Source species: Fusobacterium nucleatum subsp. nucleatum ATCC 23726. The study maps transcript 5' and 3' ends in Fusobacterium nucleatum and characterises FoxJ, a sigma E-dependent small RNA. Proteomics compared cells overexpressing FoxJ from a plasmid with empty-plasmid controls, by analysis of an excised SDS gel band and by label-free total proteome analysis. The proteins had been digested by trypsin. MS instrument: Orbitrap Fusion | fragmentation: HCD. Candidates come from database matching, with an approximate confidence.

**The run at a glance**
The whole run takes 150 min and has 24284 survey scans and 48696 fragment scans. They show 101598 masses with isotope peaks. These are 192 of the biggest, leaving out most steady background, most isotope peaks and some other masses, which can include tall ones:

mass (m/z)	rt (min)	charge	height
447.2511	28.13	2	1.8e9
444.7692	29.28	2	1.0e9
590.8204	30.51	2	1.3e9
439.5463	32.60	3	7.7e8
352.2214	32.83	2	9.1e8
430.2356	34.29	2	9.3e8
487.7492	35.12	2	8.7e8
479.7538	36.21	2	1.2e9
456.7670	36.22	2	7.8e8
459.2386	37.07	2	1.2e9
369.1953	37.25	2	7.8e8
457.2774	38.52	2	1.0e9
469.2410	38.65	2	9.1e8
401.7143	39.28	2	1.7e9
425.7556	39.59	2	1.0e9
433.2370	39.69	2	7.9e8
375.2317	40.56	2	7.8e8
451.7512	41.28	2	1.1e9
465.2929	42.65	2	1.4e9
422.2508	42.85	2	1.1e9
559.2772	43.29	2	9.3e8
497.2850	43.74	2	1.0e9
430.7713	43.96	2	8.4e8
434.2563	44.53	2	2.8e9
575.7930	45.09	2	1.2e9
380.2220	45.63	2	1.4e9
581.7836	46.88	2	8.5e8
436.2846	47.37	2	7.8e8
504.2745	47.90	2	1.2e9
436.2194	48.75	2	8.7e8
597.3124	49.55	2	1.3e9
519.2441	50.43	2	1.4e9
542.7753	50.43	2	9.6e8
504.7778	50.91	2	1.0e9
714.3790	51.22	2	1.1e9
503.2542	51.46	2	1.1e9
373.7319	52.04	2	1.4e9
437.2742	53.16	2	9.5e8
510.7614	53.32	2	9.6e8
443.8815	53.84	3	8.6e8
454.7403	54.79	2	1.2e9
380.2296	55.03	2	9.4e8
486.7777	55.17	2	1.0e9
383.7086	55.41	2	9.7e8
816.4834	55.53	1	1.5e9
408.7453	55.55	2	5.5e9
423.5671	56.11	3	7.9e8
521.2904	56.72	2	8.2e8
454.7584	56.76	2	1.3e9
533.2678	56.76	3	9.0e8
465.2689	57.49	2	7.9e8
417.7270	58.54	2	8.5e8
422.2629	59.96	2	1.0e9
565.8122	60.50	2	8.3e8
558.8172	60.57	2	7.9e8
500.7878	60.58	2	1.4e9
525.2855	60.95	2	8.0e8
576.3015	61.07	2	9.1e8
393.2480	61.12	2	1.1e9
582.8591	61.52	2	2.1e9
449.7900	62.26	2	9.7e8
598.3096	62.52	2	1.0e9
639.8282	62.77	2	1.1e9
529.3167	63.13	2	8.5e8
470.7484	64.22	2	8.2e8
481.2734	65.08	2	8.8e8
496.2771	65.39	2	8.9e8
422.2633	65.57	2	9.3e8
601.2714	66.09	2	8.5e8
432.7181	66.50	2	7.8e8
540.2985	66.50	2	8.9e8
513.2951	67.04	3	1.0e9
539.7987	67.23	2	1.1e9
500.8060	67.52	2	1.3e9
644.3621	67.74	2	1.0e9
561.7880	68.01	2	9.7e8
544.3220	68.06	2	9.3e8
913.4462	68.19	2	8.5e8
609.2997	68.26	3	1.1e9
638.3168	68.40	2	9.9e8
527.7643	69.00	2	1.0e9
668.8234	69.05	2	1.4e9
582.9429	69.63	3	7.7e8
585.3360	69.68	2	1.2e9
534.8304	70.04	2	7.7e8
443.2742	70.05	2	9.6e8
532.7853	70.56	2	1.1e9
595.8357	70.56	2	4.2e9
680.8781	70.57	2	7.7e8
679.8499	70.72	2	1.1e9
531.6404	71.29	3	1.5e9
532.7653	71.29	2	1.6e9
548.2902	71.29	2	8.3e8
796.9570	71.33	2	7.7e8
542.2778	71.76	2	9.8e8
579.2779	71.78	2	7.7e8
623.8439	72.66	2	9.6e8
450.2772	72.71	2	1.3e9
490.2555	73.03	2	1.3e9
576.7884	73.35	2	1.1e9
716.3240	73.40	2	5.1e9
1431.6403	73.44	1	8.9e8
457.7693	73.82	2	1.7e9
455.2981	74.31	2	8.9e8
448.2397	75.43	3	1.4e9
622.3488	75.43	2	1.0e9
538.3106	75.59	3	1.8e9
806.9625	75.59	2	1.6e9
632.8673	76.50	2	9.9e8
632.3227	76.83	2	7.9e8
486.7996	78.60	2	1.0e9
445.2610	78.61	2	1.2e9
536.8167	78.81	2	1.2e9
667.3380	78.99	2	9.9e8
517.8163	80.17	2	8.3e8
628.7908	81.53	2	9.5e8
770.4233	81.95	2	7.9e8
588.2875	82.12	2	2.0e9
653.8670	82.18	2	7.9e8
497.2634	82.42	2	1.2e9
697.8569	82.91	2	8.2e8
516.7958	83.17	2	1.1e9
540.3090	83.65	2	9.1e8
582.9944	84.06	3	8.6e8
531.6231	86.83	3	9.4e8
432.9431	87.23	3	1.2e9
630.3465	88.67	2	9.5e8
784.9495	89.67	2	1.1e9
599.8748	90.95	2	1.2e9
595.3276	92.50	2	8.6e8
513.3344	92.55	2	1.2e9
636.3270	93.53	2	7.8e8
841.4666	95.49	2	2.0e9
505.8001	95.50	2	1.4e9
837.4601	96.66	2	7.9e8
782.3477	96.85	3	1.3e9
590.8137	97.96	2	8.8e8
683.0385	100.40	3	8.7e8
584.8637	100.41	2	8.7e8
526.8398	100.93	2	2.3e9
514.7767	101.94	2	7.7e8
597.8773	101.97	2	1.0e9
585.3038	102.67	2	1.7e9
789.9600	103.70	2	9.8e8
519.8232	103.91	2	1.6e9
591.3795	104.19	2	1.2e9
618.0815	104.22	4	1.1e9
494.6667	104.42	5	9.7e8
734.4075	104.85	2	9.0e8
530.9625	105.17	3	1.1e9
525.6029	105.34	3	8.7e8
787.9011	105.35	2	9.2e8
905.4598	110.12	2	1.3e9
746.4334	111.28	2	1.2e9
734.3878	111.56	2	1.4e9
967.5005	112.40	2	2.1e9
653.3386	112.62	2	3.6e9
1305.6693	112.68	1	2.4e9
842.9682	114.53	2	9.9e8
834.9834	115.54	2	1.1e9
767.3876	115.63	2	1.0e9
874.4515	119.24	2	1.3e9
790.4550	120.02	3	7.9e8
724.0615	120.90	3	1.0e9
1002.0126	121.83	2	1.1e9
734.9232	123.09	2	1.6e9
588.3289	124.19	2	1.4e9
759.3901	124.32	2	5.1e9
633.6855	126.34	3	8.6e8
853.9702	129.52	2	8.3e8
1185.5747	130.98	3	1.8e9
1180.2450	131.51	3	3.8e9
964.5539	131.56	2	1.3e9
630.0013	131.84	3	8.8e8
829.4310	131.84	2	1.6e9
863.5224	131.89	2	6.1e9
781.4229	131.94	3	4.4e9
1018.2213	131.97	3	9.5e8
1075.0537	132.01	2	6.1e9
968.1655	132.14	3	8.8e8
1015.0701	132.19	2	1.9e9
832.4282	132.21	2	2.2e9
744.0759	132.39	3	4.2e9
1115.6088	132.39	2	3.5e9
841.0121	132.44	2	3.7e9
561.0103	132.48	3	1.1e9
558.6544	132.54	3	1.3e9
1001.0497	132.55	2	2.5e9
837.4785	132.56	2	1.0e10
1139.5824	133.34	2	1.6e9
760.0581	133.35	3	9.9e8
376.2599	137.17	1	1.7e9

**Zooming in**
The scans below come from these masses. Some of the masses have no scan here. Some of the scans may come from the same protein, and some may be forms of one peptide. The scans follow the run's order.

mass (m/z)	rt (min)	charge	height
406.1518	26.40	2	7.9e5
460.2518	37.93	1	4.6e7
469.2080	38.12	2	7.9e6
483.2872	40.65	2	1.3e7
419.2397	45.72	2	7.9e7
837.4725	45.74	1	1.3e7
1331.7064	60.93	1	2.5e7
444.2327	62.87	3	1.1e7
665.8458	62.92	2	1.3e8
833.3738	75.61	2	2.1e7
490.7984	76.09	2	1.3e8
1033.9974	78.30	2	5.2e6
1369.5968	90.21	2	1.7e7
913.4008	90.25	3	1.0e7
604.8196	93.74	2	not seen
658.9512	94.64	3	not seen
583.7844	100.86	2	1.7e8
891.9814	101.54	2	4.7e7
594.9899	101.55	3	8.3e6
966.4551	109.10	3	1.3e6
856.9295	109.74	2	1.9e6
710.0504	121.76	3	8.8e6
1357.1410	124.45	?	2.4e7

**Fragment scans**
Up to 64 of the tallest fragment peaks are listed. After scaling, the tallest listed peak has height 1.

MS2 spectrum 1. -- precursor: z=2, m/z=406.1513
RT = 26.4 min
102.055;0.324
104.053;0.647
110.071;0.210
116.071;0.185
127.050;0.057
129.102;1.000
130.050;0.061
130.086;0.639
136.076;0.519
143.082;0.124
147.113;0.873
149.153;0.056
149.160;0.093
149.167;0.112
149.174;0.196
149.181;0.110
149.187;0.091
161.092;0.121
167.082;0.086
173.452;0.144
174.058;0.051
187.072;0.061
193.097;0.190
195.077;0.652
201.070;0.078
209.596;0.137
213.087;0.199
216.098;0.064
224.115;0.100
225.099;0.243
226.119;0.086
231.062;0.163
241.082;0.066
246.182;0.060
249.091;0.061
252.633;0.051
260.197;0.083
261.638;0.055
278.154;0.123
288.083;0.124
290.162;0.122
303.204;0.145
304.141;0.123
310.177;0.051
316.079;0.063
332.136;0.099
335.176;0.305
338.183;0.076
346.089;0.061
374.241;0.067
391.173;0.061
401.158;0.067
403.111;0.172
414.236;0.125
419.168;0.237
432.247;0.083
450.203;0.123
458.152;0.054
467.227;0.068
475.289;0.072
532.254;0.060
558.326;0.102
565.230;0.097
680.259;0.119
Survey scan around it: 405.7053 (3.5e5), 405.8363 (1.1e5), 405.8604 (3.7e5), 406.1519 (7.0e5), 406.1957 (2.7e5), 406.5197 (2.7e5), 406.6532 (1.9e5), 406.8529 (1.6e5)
Ions assigned: 147.113 (y1+), 278.154 (y2+), 335.176 (y3+), 450.203 (y4+), 565.230 (y5+), 680.259 (y6+), 129.102 (y1-H2O+), 130.086 (y1-NH3+), 288.083 (int DDG), 346.089 (int DDD), 403.111 (int DDDG), 104.053 (immonium M)
Top hit: MDDDGMK, probability 99%
Protein: Outer membrane protein, OMP85 family (HMPREF0397_1768, D5REY3)

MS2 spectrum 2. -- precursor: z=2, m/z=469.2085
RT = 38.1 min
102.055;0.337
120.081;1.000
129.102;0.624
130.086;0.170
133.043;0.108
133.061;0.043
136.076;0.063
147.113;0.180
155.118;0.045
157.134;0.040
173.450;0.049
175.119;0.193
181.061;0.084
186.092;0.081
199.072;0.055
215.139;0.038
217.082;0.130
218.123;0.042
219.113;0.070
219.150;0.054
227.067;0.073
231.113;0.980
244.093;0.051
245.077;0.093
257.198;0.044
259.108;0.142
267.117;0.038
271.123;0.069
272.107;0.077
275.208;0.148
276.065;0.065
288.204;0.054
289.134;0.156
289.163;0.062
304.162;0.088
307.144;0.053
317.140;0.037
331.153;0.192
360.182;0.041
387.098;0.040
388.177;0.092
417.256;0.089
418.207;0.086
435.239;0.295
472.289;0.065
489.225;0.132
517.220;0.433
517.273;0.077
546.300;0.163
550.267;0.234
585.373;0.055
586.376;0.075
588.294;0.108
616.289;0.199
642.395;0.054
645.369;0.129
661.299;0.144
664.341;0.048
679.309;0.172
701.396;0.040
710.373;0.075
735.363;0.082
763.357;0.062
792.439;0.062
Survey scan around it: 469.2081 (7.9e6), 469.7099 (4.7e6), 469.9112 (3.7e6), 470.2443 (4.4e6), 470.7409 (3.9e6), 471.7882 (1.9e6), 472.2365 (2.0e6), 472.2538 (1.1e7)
Ions assigned: 147.113 (y1+), 275.208 (y2+), 435.239 (y3+), 550.267 (y4+), 679.309 (y5+), 259.108 (b2+), 129.102 (y1-H2O+), 130.086 (y1-NH3+), 257.198 (y2-H2O+), 661.299 (y5-H2O+), 331.153 (y5-H2O++), 231.113 (a2+), 217.082 (int ED-CO), 227.067 (int ED-H2O), 245.077 (int ED), 276.065 (int DC[Carbamidomethyl]), 289.134 (int C[Carbamidomethyl]K), 102.055 (immonium E), 120.081 (immonium F), 133.043 (immonium C(cam))
Top hit: [Gln->pyro-Glu]-QFEDC[Carbamidomethyl]KK, probability 99%
Protein: Cell division protein SepF (HMPREF0397_0207, D5RAH2)
Looks chimeric with: RC[Carbamidomethyl]AEVFVENRK [z=3] - 317.140 (b2+), 388.177 (b3+), 417.256 (y3+), 517.220 (b4+), 546.300 (y4+), 616.289 (b5+), 645.369 (y5+), 763.357 (b6+), 792.439 (y6+)

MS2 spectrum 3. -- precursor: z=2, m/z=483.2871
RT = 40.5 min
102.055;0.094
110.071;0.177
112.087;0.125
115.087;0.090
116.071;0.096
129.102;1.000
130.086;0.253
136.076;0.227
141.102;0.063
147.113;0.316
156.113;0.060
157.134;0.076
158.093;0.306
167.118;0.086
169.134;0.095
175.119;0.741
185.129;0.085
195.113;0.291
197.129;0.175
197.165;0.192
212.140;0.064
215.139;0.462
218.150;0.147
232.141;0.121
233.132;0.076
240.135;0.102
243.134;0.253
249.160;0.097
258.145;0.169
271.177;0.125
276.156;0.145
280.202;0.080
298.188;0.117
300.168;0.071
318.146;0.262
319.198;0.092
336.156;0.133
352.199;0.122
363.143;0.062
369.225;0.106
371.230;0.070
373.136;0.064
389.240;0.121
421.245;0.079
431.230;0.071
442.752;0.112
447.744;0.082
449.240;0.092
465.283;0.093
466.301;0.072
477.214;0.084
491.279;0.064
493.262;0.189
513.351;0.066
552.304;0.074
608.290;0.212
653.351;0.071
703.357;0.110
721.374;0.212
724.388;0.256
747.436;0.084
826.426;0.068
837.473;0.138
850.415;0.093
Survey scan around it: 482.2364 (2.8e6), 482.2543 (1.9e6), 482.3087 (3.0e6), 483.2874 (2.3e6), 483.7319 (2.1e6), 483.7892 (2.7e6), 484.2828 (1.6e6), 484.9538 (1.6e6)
Ions assigned: 147.113 (y1+), 276.156 (y2+), 389.240 (y3+), 552.304 (y4+), 653.351 (y5+), 724.388 (y6+), 837.473 (y7+), 129.102 (y1-H2O+), 130.086 (y1-NH3+), 258.145 (y2-H2O+), 371.230 (y3-H2O+), 102.055 (immonium E), 136.076 (immonium Y)
Top hit: KIATYIEK, probability 99%
Protein: Cell division protein SepF (HMPREF0397_0207, D5RAH2)

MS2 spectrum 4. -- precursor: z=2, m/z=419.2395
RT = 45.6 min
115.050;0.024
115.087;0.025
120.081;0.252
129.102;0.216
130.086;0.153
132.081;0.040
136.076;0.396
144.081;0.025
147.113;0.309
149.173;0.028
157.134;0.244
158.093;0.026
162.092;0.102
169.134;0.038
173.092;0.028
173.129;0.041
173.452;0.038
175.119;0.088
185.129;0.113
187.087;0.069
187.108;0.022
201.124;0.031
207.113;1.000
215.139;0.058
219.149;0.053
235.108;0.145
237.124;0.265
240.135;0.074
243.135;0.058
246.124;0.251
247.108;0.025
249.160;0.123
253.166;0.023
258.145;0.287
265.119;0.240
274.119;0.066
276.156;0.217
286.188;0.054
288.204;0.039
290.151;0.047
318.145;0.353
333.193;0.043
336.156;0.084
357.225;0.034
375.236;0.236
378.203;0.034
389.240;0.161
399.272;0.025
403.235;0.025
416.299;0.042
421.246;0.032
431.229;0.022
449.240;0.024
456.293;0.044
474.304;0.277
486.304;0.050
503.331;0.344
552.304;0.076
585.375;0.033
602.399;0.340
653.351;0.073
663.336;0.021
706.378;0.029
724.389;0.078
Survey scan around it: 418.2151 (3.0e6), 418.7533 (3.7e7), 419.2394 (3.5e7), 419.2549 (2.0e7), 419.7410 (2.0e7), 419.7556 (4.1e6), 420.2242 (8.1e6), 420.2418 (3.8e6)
Compared with scan 3, the neutral mass is about 128.10 Da lighter. Shared peaks include that scan's y1+, y2+, y3+, y4+, y5+ and y6+.
Ions assigned: 147.113 (y1+), 276.156 (y2+), 389.240 (y3+), 552.304 (y4+), 653.351 (y5+), 724.389 (y6+), 185.129 (b2+), 449.240 (b4+), 129.102 (y1-H2O+), 130.086 (y1-NH3+), 258.145 (y2-H2O+), 706.378 (y6-H2O+), 431.229 (b4-H2O+), 157.134 (a2+), 421.246 (a4+), 318.145 (int ATY-H2O), 336.156 (int ATY), 378.203 (int TYI), 136.076 (immonium Y)
Top hit: IATYIEK, probability 98%
Protein: Cell division protein SepF (HMPREF0397_0207, D5RAH2)

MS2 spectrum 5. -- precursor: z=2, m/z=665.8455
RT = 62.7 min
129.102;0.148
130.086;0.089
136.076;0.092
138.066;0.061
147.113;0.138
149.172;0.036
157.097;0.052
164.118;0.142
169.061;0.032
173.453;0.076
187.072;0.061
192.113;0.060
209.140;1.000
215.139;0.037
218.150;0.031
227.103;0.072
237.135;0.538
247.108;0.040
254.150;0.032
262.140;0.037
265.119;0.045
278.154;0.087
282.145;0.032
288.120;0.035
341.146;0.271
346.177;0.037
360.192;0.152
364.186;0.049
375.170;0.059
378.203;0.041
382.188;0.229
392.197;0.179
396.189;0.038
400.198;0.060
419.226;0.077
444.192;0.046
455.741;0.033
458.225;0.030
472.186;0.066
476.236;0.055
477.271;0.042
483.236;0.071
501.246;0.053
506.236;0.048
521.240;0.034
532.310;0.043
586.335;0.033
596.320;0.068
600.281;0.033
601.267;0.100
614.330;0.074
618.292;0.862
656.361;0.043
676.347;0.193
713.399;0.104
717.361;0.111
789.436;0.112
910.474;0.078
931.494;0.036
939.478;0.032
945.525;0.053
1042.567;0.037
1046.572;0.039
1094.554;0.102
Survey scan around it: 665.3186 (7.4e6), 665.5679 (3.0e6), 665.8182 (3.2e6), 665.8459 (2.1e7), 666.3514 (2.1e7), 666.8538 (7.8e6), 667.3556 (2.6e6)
Ions assigned: 147.113 (y1+), 278.154 (y2+), 392.197 (y3+), 521.240 (y4+), 618.292 (y5+), 717.361 (y6+), 931.494 (y8+), 1094.554 (y9+), 237.135 (b2+), 400.198 (b3+), 501.246 (b4+), 614.330 (b5+), 713.399 (b6+), 129.102 (y1-H2O+), 130.086 (y1-NH3+), 375.170 (y3-NH3+), 600.281 (y5-H2O+), 601.267 (y5-NH3+), 382.188 (b3-H2O+), 483.236 (b4-H2O+), 596.320 (b5-H2O+), 209.140 (a2+), 586.335 (a5+), 215.139 (int TI), 227.103 (int PE), 247.108 (int YT-H2O), 265.119 (int YT), 341.146 (int PEN), 346.177 (int VYT-H2O), 360.192 (int YTI-H2O), 364.186 (int VYT), 378.203 (int YTI), 472.186 (int PENM), 477.271 (int VYTI), 136.076 (immonium Y)
Top hit: HVYTIVPENMK, probability 99%
Protein: Cell division protein SepF (HMPREF0397_0207, D5RAH2)

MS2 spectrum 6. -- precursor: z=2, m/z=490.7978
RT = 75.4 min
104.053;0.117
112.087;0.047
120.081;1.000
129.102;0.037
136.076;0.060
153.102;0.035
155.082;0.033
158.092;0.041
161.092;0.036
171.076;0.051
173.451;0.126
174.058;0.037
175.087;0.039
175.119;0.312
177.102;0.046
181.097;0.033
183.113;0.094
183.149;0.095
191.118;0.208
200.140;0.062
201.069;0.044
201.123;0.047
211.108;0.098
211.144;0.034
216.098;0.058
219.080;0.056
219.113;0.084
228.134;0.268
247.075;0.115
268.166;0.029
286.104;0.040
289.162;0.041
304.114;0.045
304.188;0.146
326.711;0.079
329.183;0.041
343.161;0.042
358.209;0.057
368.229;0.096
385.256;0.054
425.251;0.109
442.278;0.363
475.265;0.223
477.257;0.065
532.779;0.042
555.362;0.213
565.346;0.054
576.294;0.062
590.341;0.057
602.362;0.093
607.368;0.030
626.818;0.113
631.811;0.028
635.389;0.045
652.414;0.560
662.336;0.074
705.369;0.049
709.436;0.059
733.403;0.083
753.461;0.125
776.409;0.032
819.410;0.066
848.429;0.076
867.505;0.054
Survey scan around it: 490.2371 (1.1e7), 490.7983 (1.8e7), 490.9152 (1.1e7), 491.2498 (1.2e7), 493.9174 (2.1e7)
Ions assigned: 175.119 (y1+), 385.256 (y3+), 442.278 (y4+), 555.362 (y5+), 652.414 (y6+), 326.711 (y6++), 753.461 (y7+), 867.505 (y8+), 228.134 (b2+), 329.183 (b3+), 158.092 (y1-NH3+), 368.229 (y3-NH3+), 425.251 (y4-NH3+), 635.389 (y6-NH3+), 211.108 (b2-NH3+), 200.140 (a2+), 268.166 (int PIG), 112.087 (immonium R-NH3)
Top hit: LNTPIGPLR, probability 99%
Protein: Outer membrane protein, OMP85 family (HMPREF0397_1768, D5REY3)

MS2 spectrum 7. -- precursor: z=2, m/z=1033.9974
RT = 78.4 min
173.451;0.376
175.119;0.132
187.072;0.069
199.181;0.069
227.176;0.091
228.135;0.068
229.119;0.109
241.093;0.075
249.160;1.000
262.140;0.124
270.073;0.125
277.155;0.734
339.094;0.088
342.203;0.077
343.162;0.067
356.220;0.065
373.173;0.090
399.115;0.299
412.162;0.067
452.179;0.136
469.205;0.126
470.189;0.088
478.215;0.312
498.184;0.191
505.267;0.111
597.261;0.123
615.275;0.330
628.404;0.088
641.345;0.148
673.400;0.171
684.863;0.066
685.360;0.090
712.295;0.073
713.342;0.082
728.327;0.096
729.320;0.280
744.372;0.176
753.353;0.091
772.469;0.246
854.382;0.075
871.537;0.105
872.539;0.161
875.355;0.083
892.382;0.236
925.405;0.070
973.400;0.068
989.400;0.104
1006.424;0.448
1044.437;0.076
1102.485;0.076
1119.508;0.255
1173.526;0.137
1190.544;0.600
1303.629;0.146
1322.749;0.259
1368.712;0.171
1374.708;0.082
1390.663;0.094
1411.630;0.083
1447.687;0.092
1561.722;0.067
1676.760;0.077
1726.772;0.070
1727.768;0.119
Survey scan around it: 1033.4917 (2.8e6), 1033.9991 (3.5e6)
Ions assigned: no ion series assigned
Top hit: unassigned
Seems to contain ions of: YLLDNGSIAINYNHSEDK [z=2] - 262.140 (y2+), 277.155 (b2+), 478.215 (y4+), 505.267 (b4+), 615.275 (y5+), 729.320 (y6+), 892.382 (y7+), 1006.424 (y8+), 1119.508 (y9+), 1190.544 (y10+), 1303.629 (y11+), 1390.663 (y12+), 1447.687 (y13+), 1561.722 (y14+), 1676.760 (y15+)

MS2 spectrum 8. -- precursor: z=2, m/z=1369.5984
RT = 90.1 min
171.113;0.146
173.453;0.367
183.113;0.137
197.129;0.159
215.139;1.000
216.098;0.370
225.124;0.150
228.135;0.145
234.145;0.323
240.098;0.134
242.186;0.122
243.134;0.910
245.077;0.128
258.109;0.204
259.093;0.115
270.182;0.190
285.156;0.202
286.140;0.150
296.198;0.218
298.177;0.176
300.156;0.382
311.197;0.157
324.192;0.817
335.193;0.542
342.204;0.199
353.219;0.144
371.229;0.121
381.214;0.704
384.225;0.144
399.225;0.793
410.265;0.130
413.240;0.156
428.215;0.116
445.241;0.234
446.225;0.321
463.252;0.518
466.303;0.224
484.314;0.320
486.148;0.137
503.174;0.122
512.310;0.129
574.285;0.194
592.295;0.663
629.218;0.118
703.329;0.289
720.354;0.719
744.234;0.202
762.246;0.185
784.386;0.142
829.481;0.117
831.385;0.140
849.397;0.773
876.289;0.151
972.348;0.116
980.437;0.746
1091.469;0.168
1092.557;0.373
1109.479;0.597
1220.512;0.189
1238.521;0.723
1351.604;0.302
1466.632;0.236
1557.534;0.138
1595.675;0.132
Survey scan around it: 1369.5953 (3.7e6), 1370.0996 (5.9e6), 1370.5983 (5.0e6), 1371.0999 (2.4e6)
Ions assigned: 234.145 (y2+), 335.193 (y3+), 463.252 (y4+), 592.295 (y5+), 720.354 (y6+), 849.397 (y7+), 980.437 (y8+), 1109.479 (y9+), 1238.521 (y10+), 1351.604 (y11+), 1466.632 (y12+), 1595.675 (y13+), 243.134 (b2+), 342.204 (b3+), 399.225 (b4+), 512.310 (b5+), 445.241 (y4-H2O+), 446.225 (y4-NH3+), 574.285 (y5-H2O+), 703.329 (y6-NH3+), 831.385 (y7-H2O+), 1091.469 (y9-H2O+), 1220.512 (y10-H2O+), 225.124 (b2-H2O+), 324.192 (b3-H2O+), 381.214 (b4-H2O+), 215.139 (a2+), 371.229 (a4+), 484.314 (a5+), 171.113 (int GI), 216.098 (int NT), 228.135 (int IN), 240.098 (int EQ-H2O), 245.077 (int DE), 258.109 (int EQ), 259.093 (int EE), 270.182 (int LVG), 285.156 (int GIN), 384.225 (int VGIN)
Top hit: ELVGINTGDDEEDIEEMEQEQTSK, probability 99%
Protein: Cell division protein SepF (HMPREF0397_0207, D5RAH2)

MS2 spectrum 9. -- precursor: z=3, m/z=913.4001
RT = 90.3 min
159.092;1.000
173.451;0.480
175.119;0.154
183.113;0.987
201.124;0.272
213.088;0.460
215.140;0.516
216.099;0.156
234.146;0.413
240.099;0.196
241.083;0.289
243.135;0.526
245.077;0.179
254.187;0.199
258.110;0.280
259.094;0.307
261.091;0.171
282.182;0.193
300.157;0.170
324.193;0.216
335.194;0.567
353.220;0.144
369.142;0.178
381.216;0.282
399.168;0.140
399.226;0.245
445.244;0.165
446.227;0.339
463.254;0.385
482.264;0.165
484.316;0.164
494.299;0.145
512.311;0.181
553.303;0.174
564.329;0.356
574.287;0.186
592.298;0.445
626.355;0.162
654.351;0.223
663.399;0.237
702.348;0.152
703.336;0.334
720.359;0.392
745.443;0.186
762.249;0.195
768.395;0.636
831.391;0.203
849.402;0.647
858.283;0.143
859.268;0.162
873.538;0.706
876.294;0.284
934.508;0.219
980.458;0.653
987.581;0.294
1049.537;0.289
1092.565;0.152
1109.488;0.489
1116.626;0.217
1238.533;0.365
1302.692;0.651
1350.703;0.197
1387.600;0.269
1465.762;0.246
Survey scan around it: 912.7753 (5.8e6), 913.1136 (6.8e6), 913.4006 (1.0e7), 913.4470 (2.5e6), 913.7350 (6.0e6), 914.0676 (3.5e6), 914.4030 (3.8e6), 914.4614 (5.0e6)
Same neutral mass as scan 8, at another charge and at about the same time. Shared peaks include that scan's y2+, y3+, y4+, y5+, y6+, y7+, y9+ and y10+.
Ions assigned: 234.146 (y2+), 335.194 (y3+), 463.254 (y4+), 592.298 (y5+), 720.359 (y6+), 849.402 (y7+), 1109.488 (y9+), 1238.533 (y10+), 243.135 (b2+), 399.226 (b4+), 512.311 (b5+), 626.355 (b6+), 1387.600 (b13+), 445.244 (y4-H2O+), 446.227 (y4-NH3+), 574.287 (y5-H2O+), 702.348 (y6-H2O+), 703.336 (y6-NH3+), 831.391 (y7-H2O+), 324.193 (b3-H2O+), 381.216 (b4-H2O+), 494.299 (b5-H2O+), 215.140 (a2+), 484.316 (a5+), 216.099 (int NT), 240.099 (int EQ-H2O), 241.083 (int EE-H2O), 245.077 (int DE), 258.110 (int EQ), 259.094 (int EE), 261.091 (int EM)
Top hit: ELVGINTGDDEEDIEEMEQEQTSK, probability 99%
Protein: Cell division protein SepF (HMPREF0397_0207, D5RAH2)

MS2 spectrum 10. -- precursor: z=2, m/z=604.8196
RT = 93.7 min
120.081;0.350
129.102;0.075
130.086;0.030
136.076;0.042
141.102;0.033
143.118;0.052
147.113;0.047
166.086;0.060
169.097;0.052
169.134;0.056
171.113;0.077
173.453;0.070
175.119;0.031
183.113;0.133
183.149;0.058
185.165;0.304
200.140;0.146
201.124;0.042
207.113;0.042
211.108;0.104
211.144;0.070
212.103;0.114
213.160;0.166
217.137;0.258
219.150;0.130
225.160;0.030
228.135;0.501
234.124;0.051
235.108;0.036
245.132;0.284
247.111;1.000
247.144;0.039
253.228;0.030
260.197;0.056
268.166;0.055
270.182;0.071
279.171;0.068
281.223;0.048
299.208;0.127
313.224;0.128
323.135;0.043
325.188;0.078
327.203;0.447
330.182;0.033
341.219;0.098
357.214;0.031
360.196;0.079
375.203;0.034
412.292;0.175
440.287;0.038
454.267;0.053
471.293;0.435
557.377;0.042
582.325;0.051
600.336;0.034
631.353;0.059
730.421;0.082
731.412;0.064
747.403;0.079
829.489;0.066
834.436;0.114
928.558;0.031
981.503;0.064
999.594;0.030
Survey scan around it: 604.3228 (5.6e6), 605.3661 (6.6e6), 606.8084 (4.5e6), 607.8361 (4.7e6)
Ions assigned: 147.113 (y1+), 260.197 (y2+), 471.293 (y4+), 600.336 (y5+), 747.403 (y6+), 834.436 (y7+), 981.503 (y8+), 228.135 (b2+), 375.203 (b3+), 129.102 (y1-H2O+), 130.086 (y1-NH3+), 357.214 (y3-NH3+), 454.267 (y4-NH3+), 582.325 (y5-H2O+), 211.108 (b2-NH3+), 200.140 (a2+), 325.188 (int PNL), 120.081 (immonium F)
Top hit: LNFSFEPNLK, probability 99%
Protein: Heptosyltransferase (rfaQ, D5RFS5)

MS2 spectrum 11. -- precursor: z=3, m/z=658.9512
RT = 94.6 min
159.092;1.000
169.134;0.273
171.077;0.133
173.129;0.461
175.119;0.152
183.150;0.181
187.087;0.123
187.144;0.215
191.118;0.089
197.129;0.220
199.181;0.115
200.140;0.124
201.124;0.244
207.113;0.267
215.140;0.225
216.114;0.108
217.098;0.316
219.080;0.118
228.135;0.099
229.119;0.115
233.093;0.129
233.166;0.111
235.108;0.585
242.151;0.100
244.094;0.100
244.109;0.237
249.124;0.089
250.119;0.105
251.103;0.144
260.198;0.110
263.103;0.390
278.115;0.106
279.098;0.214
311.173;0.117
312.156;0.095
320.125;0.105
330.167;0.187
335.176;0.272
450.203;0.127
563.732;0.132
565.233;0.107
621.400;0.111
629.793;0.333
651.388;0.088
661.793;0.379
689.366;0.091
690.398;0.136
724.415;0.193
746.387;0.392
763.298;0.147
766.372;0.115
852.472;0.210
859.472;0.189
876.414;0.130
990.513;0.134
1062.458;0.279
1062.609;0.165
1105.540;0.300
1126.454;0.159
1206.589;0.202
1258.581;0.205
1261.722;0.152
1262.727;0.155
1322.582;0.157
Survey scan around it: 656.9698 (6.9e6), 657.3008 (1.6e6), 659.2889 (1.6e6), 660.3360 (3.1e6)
Relative to scan 1, this peptide measures about 1163.54 Da heavier. Recurring here: scan 1's y3+, y4+ and y5+.
Ions assigned: 335.176 (y3+), 450.203 (y4+), 565.233 (y5+), 1126.454 (y10+), 563.732 (y10++), 1322.582 (y12+), 661.793 (y12++), 263.103 (b2+), 763.298 (y7-CH4SO+), 1062.458 (y10-CH4SO+), 1258.581 (y12-CH4SO+), 629.793 (y12-CH4SO++), 235.108 (a2+), 320.125 (int DFG), 159.092 (immonium W)
Top hit: FDFGWPVGNKM[Oxidation]DDDGMK, probability 90%
Protein: Outer membrane protein, OMP85 family (HMPREF0397_1768, D5REY3)

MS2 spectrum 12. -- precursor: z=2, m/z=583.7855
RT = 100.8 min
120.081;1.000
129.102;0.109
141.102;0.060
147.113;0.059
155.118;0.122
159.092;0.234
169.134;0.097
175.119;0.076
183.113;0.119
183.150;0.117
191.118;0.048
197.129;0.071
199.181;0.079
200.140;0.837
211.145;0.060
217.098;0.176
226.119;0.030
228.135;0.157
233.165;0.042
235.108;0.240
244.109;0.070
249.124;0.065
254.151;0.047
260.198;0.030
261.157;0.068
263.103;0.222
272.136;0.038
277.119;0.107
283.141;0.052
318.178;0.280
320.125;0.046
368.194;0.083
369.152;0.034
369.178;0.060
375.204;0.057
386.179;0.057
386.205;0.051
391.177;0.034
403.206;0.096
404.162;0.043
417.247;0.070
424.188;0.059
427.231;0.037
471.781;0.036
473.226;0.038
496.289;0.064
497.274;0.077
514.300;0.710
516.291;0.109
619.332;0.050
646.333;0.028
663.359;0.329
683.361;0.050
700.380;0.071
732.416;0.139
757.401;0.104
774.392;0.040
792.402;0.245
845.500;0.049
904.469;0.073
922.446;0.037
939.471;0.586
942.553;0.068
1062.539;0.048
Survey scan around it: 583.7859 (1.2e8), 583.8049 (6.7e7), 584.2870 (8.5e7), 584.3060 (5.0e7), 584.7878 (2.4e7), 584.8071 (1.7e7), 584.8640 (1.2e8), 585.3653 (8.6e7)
Relative to scan 11, this peptide measures about 808.28 Da lighter. Shared peaks include scan 11's b2+. Moved by the same mass: scan 11's y10+ to 318.178 (y3+ here), y12+ to 514.300 (y5+ here).
Ions assigned: 147.113 (y1+), 261.157 (y2+), 318.178 (y3+), 417.247 (y4+), 514.300 (y5+), 700.380 (y6+), 757.401 (y7+), 904.469 (y8+), 263.103 (b2+), 129.102 (y1-H2O+), 497.274 (y5-NH3+), 235.108 (a2+), 254.151 (int PVG), 320.125 (int DFG), 368.194 (int PVGN), 391.177 (int FGW), 120.081 (immonium F), 159.092 (immonium W)
Top hit: FDFGWPVGNK, probability 99%
Protein: Outer membrane protein, OMP85 family (HMPREF0397_1768, D5REY3)
Looks chimeric with: NIFEFINNR [z=2] - 175.119 (y1+), 228.135 (b2+), 375.204 (b3+), 403.206 (y3+), 516.291 (y4+), 663.359 (y5+), 792.402 (y6+), 939.471 (y7+)

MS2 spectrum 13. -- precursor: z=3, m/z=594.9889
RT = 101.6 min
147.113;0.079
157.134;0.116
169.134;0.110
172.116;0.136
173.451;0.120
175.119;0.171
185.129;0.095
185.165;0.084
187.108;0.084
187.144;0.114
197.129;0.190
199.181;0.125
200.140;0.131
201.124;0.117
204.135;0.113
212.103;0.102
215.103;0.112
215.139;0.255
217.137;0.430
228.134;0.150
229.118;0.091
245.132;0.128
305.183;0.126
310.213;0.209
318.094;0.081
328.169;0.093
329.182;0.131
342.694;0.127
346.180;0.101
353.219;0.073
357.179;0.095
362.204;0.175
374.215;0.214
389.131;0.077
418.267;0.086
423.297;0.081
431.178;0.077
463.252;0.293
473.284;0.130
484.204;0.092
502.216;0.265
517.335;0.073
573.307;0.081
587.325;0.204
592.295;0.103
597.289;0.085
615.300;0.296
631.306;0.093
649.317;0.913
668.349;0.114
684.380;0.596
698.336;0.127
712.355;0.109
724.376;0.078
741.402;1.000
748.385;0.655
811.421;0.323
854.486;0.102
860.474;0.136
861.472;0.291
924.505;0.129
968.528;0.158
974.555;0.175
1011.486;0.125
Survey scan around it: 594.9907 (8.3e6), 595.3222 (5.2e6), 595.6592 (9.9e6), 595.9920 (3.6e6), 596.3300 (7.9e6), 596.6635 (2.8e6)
Ions assigned: 175.119 (y1+), 374.215 (y3+), 473.284 (y4+), 587.325 (y5+), 684.380 (y6+), 342.694 (y6++), 741.402 (y7+), 854.486 (y8+), 968.528 (y9+), 245.132 (b2+), 346.180 (b3+), 573.307 (b5+), 724.376 (y7-NH3+), 328.169 (b3-H2O+), 217.137 (a2+), 329.182 (int TIN), 357.179 (int NLE)
Top hit: MITINLENIGPNVAQR, probability 99%
Protein: Cell division protein SepF (HMPREF0397_0207, D5RAH2)
Looks chimeric with: IADSDLPVLIVGETGTGK [z=3] - 147.113 (y1+), 185.129 (b2+), 204.135 (y2+), 305.183 (y3+), 362.204 (y4+), 463.252 (y5+), 502.216 (b5+), 592.295 (y6+), 615.300 (b6+), 649.317 (y7+), 712.355 (b7+), 748.385 (y8+), 811.421 (b8+), 861.472 (y9+), 924.505 (b9+), 974.555 (y10+)

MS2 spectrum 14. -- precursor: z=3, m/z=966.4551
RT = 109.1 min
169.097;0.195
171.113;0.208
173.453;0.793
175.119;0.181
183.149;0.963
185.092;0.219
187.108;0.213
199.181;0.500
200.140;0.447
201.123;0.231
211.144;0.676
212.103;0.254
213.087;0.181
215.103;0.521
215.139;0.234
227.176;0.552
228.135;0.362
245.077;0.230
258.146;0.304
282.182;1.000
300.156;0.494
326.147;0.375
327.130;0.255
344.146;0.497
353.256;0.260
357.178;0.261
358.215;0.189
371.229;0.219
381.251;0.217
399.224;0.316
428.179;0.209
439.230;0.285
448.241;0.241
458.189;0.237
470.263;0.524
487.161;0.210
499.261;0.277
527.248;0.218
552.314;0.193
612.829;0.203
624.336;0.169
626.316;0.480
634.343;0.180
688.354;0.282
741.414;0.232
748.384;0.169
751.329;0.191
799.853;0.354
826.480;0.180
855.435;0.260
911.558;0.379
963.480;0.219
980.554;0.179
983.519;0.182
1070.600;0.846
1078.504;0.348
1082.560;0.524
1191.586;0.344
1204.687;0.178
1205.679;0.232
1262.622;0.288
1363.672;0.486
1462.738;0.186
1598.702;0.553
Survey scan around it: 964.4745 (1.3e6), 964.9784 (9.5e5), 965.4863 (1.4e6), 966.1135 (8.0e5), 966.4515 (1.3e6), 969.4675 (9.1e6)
Ions assigned: 499.261 (y4+), 826.480 (y7+), 1070.600 (y9+), 215.103 (b2+), 344.146 (b3+), 187.108 (a2+)
Top hit: VDEIFSEEDYPNDC[Carbamidomethyl]IPFLTIHQSK picked at isotope +1, probability 60%
Protein: DNA 3'-5' helicase (HMPREF0397_2080, D5RFU5), if the peptide is right

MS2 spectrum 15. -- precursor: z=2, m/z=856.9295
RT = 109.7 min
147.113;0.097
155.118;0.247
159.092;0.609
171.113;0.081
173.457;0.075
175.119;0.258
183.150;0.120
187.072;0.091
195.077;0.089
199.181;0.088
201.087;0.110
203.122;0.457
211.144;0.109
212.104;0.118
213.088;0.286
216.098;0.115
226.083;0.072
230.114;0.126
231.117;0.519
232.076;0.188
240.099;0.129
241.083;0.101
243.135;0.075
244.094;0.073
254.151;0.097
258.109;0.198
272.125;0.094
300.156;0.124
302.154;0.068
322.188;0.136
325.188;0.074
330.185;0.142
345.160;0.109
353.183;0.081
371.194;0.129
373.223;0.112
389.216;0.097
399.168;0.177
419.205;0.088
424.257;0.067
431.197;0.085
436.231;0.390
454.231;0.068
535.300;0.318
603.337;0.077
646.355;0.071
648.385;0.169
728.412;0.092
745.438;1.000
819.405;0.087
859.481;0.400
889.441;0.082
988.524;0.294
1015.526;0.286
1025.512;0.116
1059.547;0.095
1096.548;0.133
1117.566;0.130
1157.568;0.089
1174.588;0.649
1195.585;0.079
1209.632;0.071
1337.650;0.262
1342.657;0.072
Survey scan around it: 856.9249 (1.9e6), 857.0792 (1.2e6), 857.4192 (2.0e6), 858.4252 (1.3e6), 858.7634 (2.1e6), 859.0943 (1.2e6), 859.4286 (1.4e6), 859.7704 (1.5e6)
Ions assigned: 147.113 (y1+), 603.337 (y5+), 1195.585 (y10+), 1342.657 (y11+), 258.109 (b2+), 371.194 (b3+), 240.099 (b2-H2O+), 241.083 (b2-NH3+), 353.183 (b3-H2O+), 230.114 (a2+)
Top hit: QEIFSDNYIEDLVK, probability 65%
Protein: DNA 3'-5' helicase (HMPREF0397_2080, D5RFU5), if the peptide is right

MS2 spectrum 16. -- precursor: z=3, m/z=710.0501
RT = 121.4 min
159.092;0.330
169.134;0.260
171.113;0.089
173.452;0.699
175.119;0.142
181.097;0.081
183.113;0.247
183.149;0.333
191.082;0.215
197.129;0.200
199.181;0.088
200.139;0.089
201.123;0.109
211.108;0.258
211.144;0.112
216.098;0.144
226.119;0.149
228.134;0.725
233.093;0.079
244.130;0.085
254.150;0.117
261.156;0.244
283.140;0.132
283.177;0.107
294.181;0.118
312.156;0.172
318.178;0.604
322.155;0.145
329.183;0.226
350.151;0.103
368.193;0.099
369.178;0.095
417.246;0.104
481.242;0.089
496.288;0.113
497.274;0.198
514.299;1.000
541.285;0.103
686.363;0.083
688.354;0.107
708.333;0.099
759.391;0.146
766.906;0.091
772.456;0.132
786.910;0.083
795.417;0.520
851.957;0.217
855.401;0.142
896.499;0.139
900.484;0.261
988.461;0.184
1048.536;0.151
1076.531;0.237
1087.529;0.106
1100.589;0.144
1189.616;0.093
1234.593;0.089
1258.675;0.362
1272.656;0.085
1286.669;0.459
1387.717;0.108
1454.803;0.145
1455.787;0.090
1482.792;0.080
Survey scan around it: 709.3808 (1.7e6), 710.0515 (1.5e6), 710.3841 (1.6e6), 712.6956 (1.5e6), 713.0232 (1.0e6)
Against scan 12, the neutral mass is about 961.57 Da heavier. The peaks in common include scan 12's y2+, y3+, y4+ and y5+.
Ions assigned: 261.156 (y2+), 318.178 (y3+), 417.246 (y4+), 514.299 (y5+), 766.906 (y13++), 795.417 (y14++), 851.957 (y15++), 900.484 (y16++), 228.134 (b2+), 329.183 (b3+), 244.130 (y2-NH3+), 497.274 (y5-NH3+), 786.910 (y14-NH3++), 211.108 (b2-NH3+), 312.156 (b3-NH3+), 200.139 (a2+), 169.134 (int PV-CO), 171.113 (int IG), 183.149 (int PI-CO), 197.129 (int PV), 211.144 (int PI), 216.098 (int NT), 254.150 (int PVG), 368.193 (int PVGN), 159.092 (immonium W)
Top hit: LNTPIGPLRFDFGWPVGNK, probability 99%
Protein: Outer membrane protein, OMP85 family (HMPREF0397_1768, D5REY3)

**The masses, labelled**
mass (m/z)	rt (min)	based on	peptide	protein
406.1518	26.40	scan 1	MDDDGMK	Outer membrane protein, OMP85 family (D5REY3)
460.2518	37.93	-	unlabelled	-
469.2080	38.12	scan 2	[Gln->pyro-Glu]-QFEDC[Carbamidomethyl]KK	Cell division protein SepF (D5RAH2)
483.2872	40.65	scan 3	KIATYIEK	Cell division protein SepF (D5RAH2)
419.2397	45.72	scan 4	IATYIEK	Cell division protein SepF (D5RAH2)
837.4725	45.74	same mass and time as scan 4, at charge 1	IATYIEK	Cell division protein SepF (D5RAH2)
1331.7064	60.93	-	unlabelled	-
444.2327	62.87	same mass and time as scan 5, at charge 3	HVYTIVPENMK	Cell division protein SepF (D5RAH2)
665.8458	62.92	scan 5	HVYTIVPENMK	Cell division protein SepF (D5RAH2)
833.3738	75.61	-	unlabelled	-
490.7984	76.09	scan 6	LNTPIGPLR	Outer membrane protein, OMP85 family (D5REY3)
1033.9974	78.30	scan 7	unlabelled	-
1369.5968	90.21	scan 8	ELVGINTGDDEEDIEEMEQEQTSK	Cell division protein SepF (D5RAH2)
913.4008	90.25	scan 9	ELVGINTGDDEEDIEEMEQEQTSK	Cell division protein SepF (D5RAH2)
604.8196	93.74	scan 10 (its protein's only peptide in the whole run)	LNFSFEPNLK	rfaQ (rests on one peptide)
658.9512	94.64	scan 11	FDFGWPVGNKM[Oxidation]DDDGMK	Outer membrane protein, OMP85 family (D5REY3)
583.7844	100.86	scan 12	FDFGWPVGNK	Outer membrane protein, OMP85 family (D5REY3)
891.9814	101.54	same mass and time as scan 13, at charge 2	MITINLENIGPNVAQR	Cell division protein SepF (D5RAH2)
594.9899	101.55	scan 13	MITINLENIGPNVAQR	Cell division protein SepF (D5RAH2)
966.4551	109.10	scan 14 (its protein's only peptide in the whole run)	VDEIFSEEDYPNDC[Carbamidomethyl]IPFLTIHQSK picked at isotope +1 (uncertain)	DNA 3'-5' helicase (D5RFU5), if the peptide is right (rests on one peptide)
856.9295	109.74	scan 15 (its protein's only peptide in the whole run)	QEIFSDNYIEDLVK (uncertain)	DNA 3'-5' helicase (D5RFU5), if the peptide is right (rests on one peptide)
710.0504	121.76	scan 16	LNTPIGPLRFDFGWPVGNK	Outer membrane protein, OMP85 family (D5REY3)
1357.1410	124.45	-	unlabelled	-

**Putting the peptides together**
- Scans 1, 6, 11, 12 and 16: 5 peptides of Outer membrane protein, OMP85 family (HMPREF0397_1768, D5REY3). These scans cover residues 668-693 of its 702 residues.
- Scans 2, 3, 4, 5, 8, 9 and 13: 6 peptides of Cell division protein SepF (HMPREF0397_0207, D5RAH2). These scans cover residues 9-32, 62-75, 78-93 and 115-125 of its 150 residues.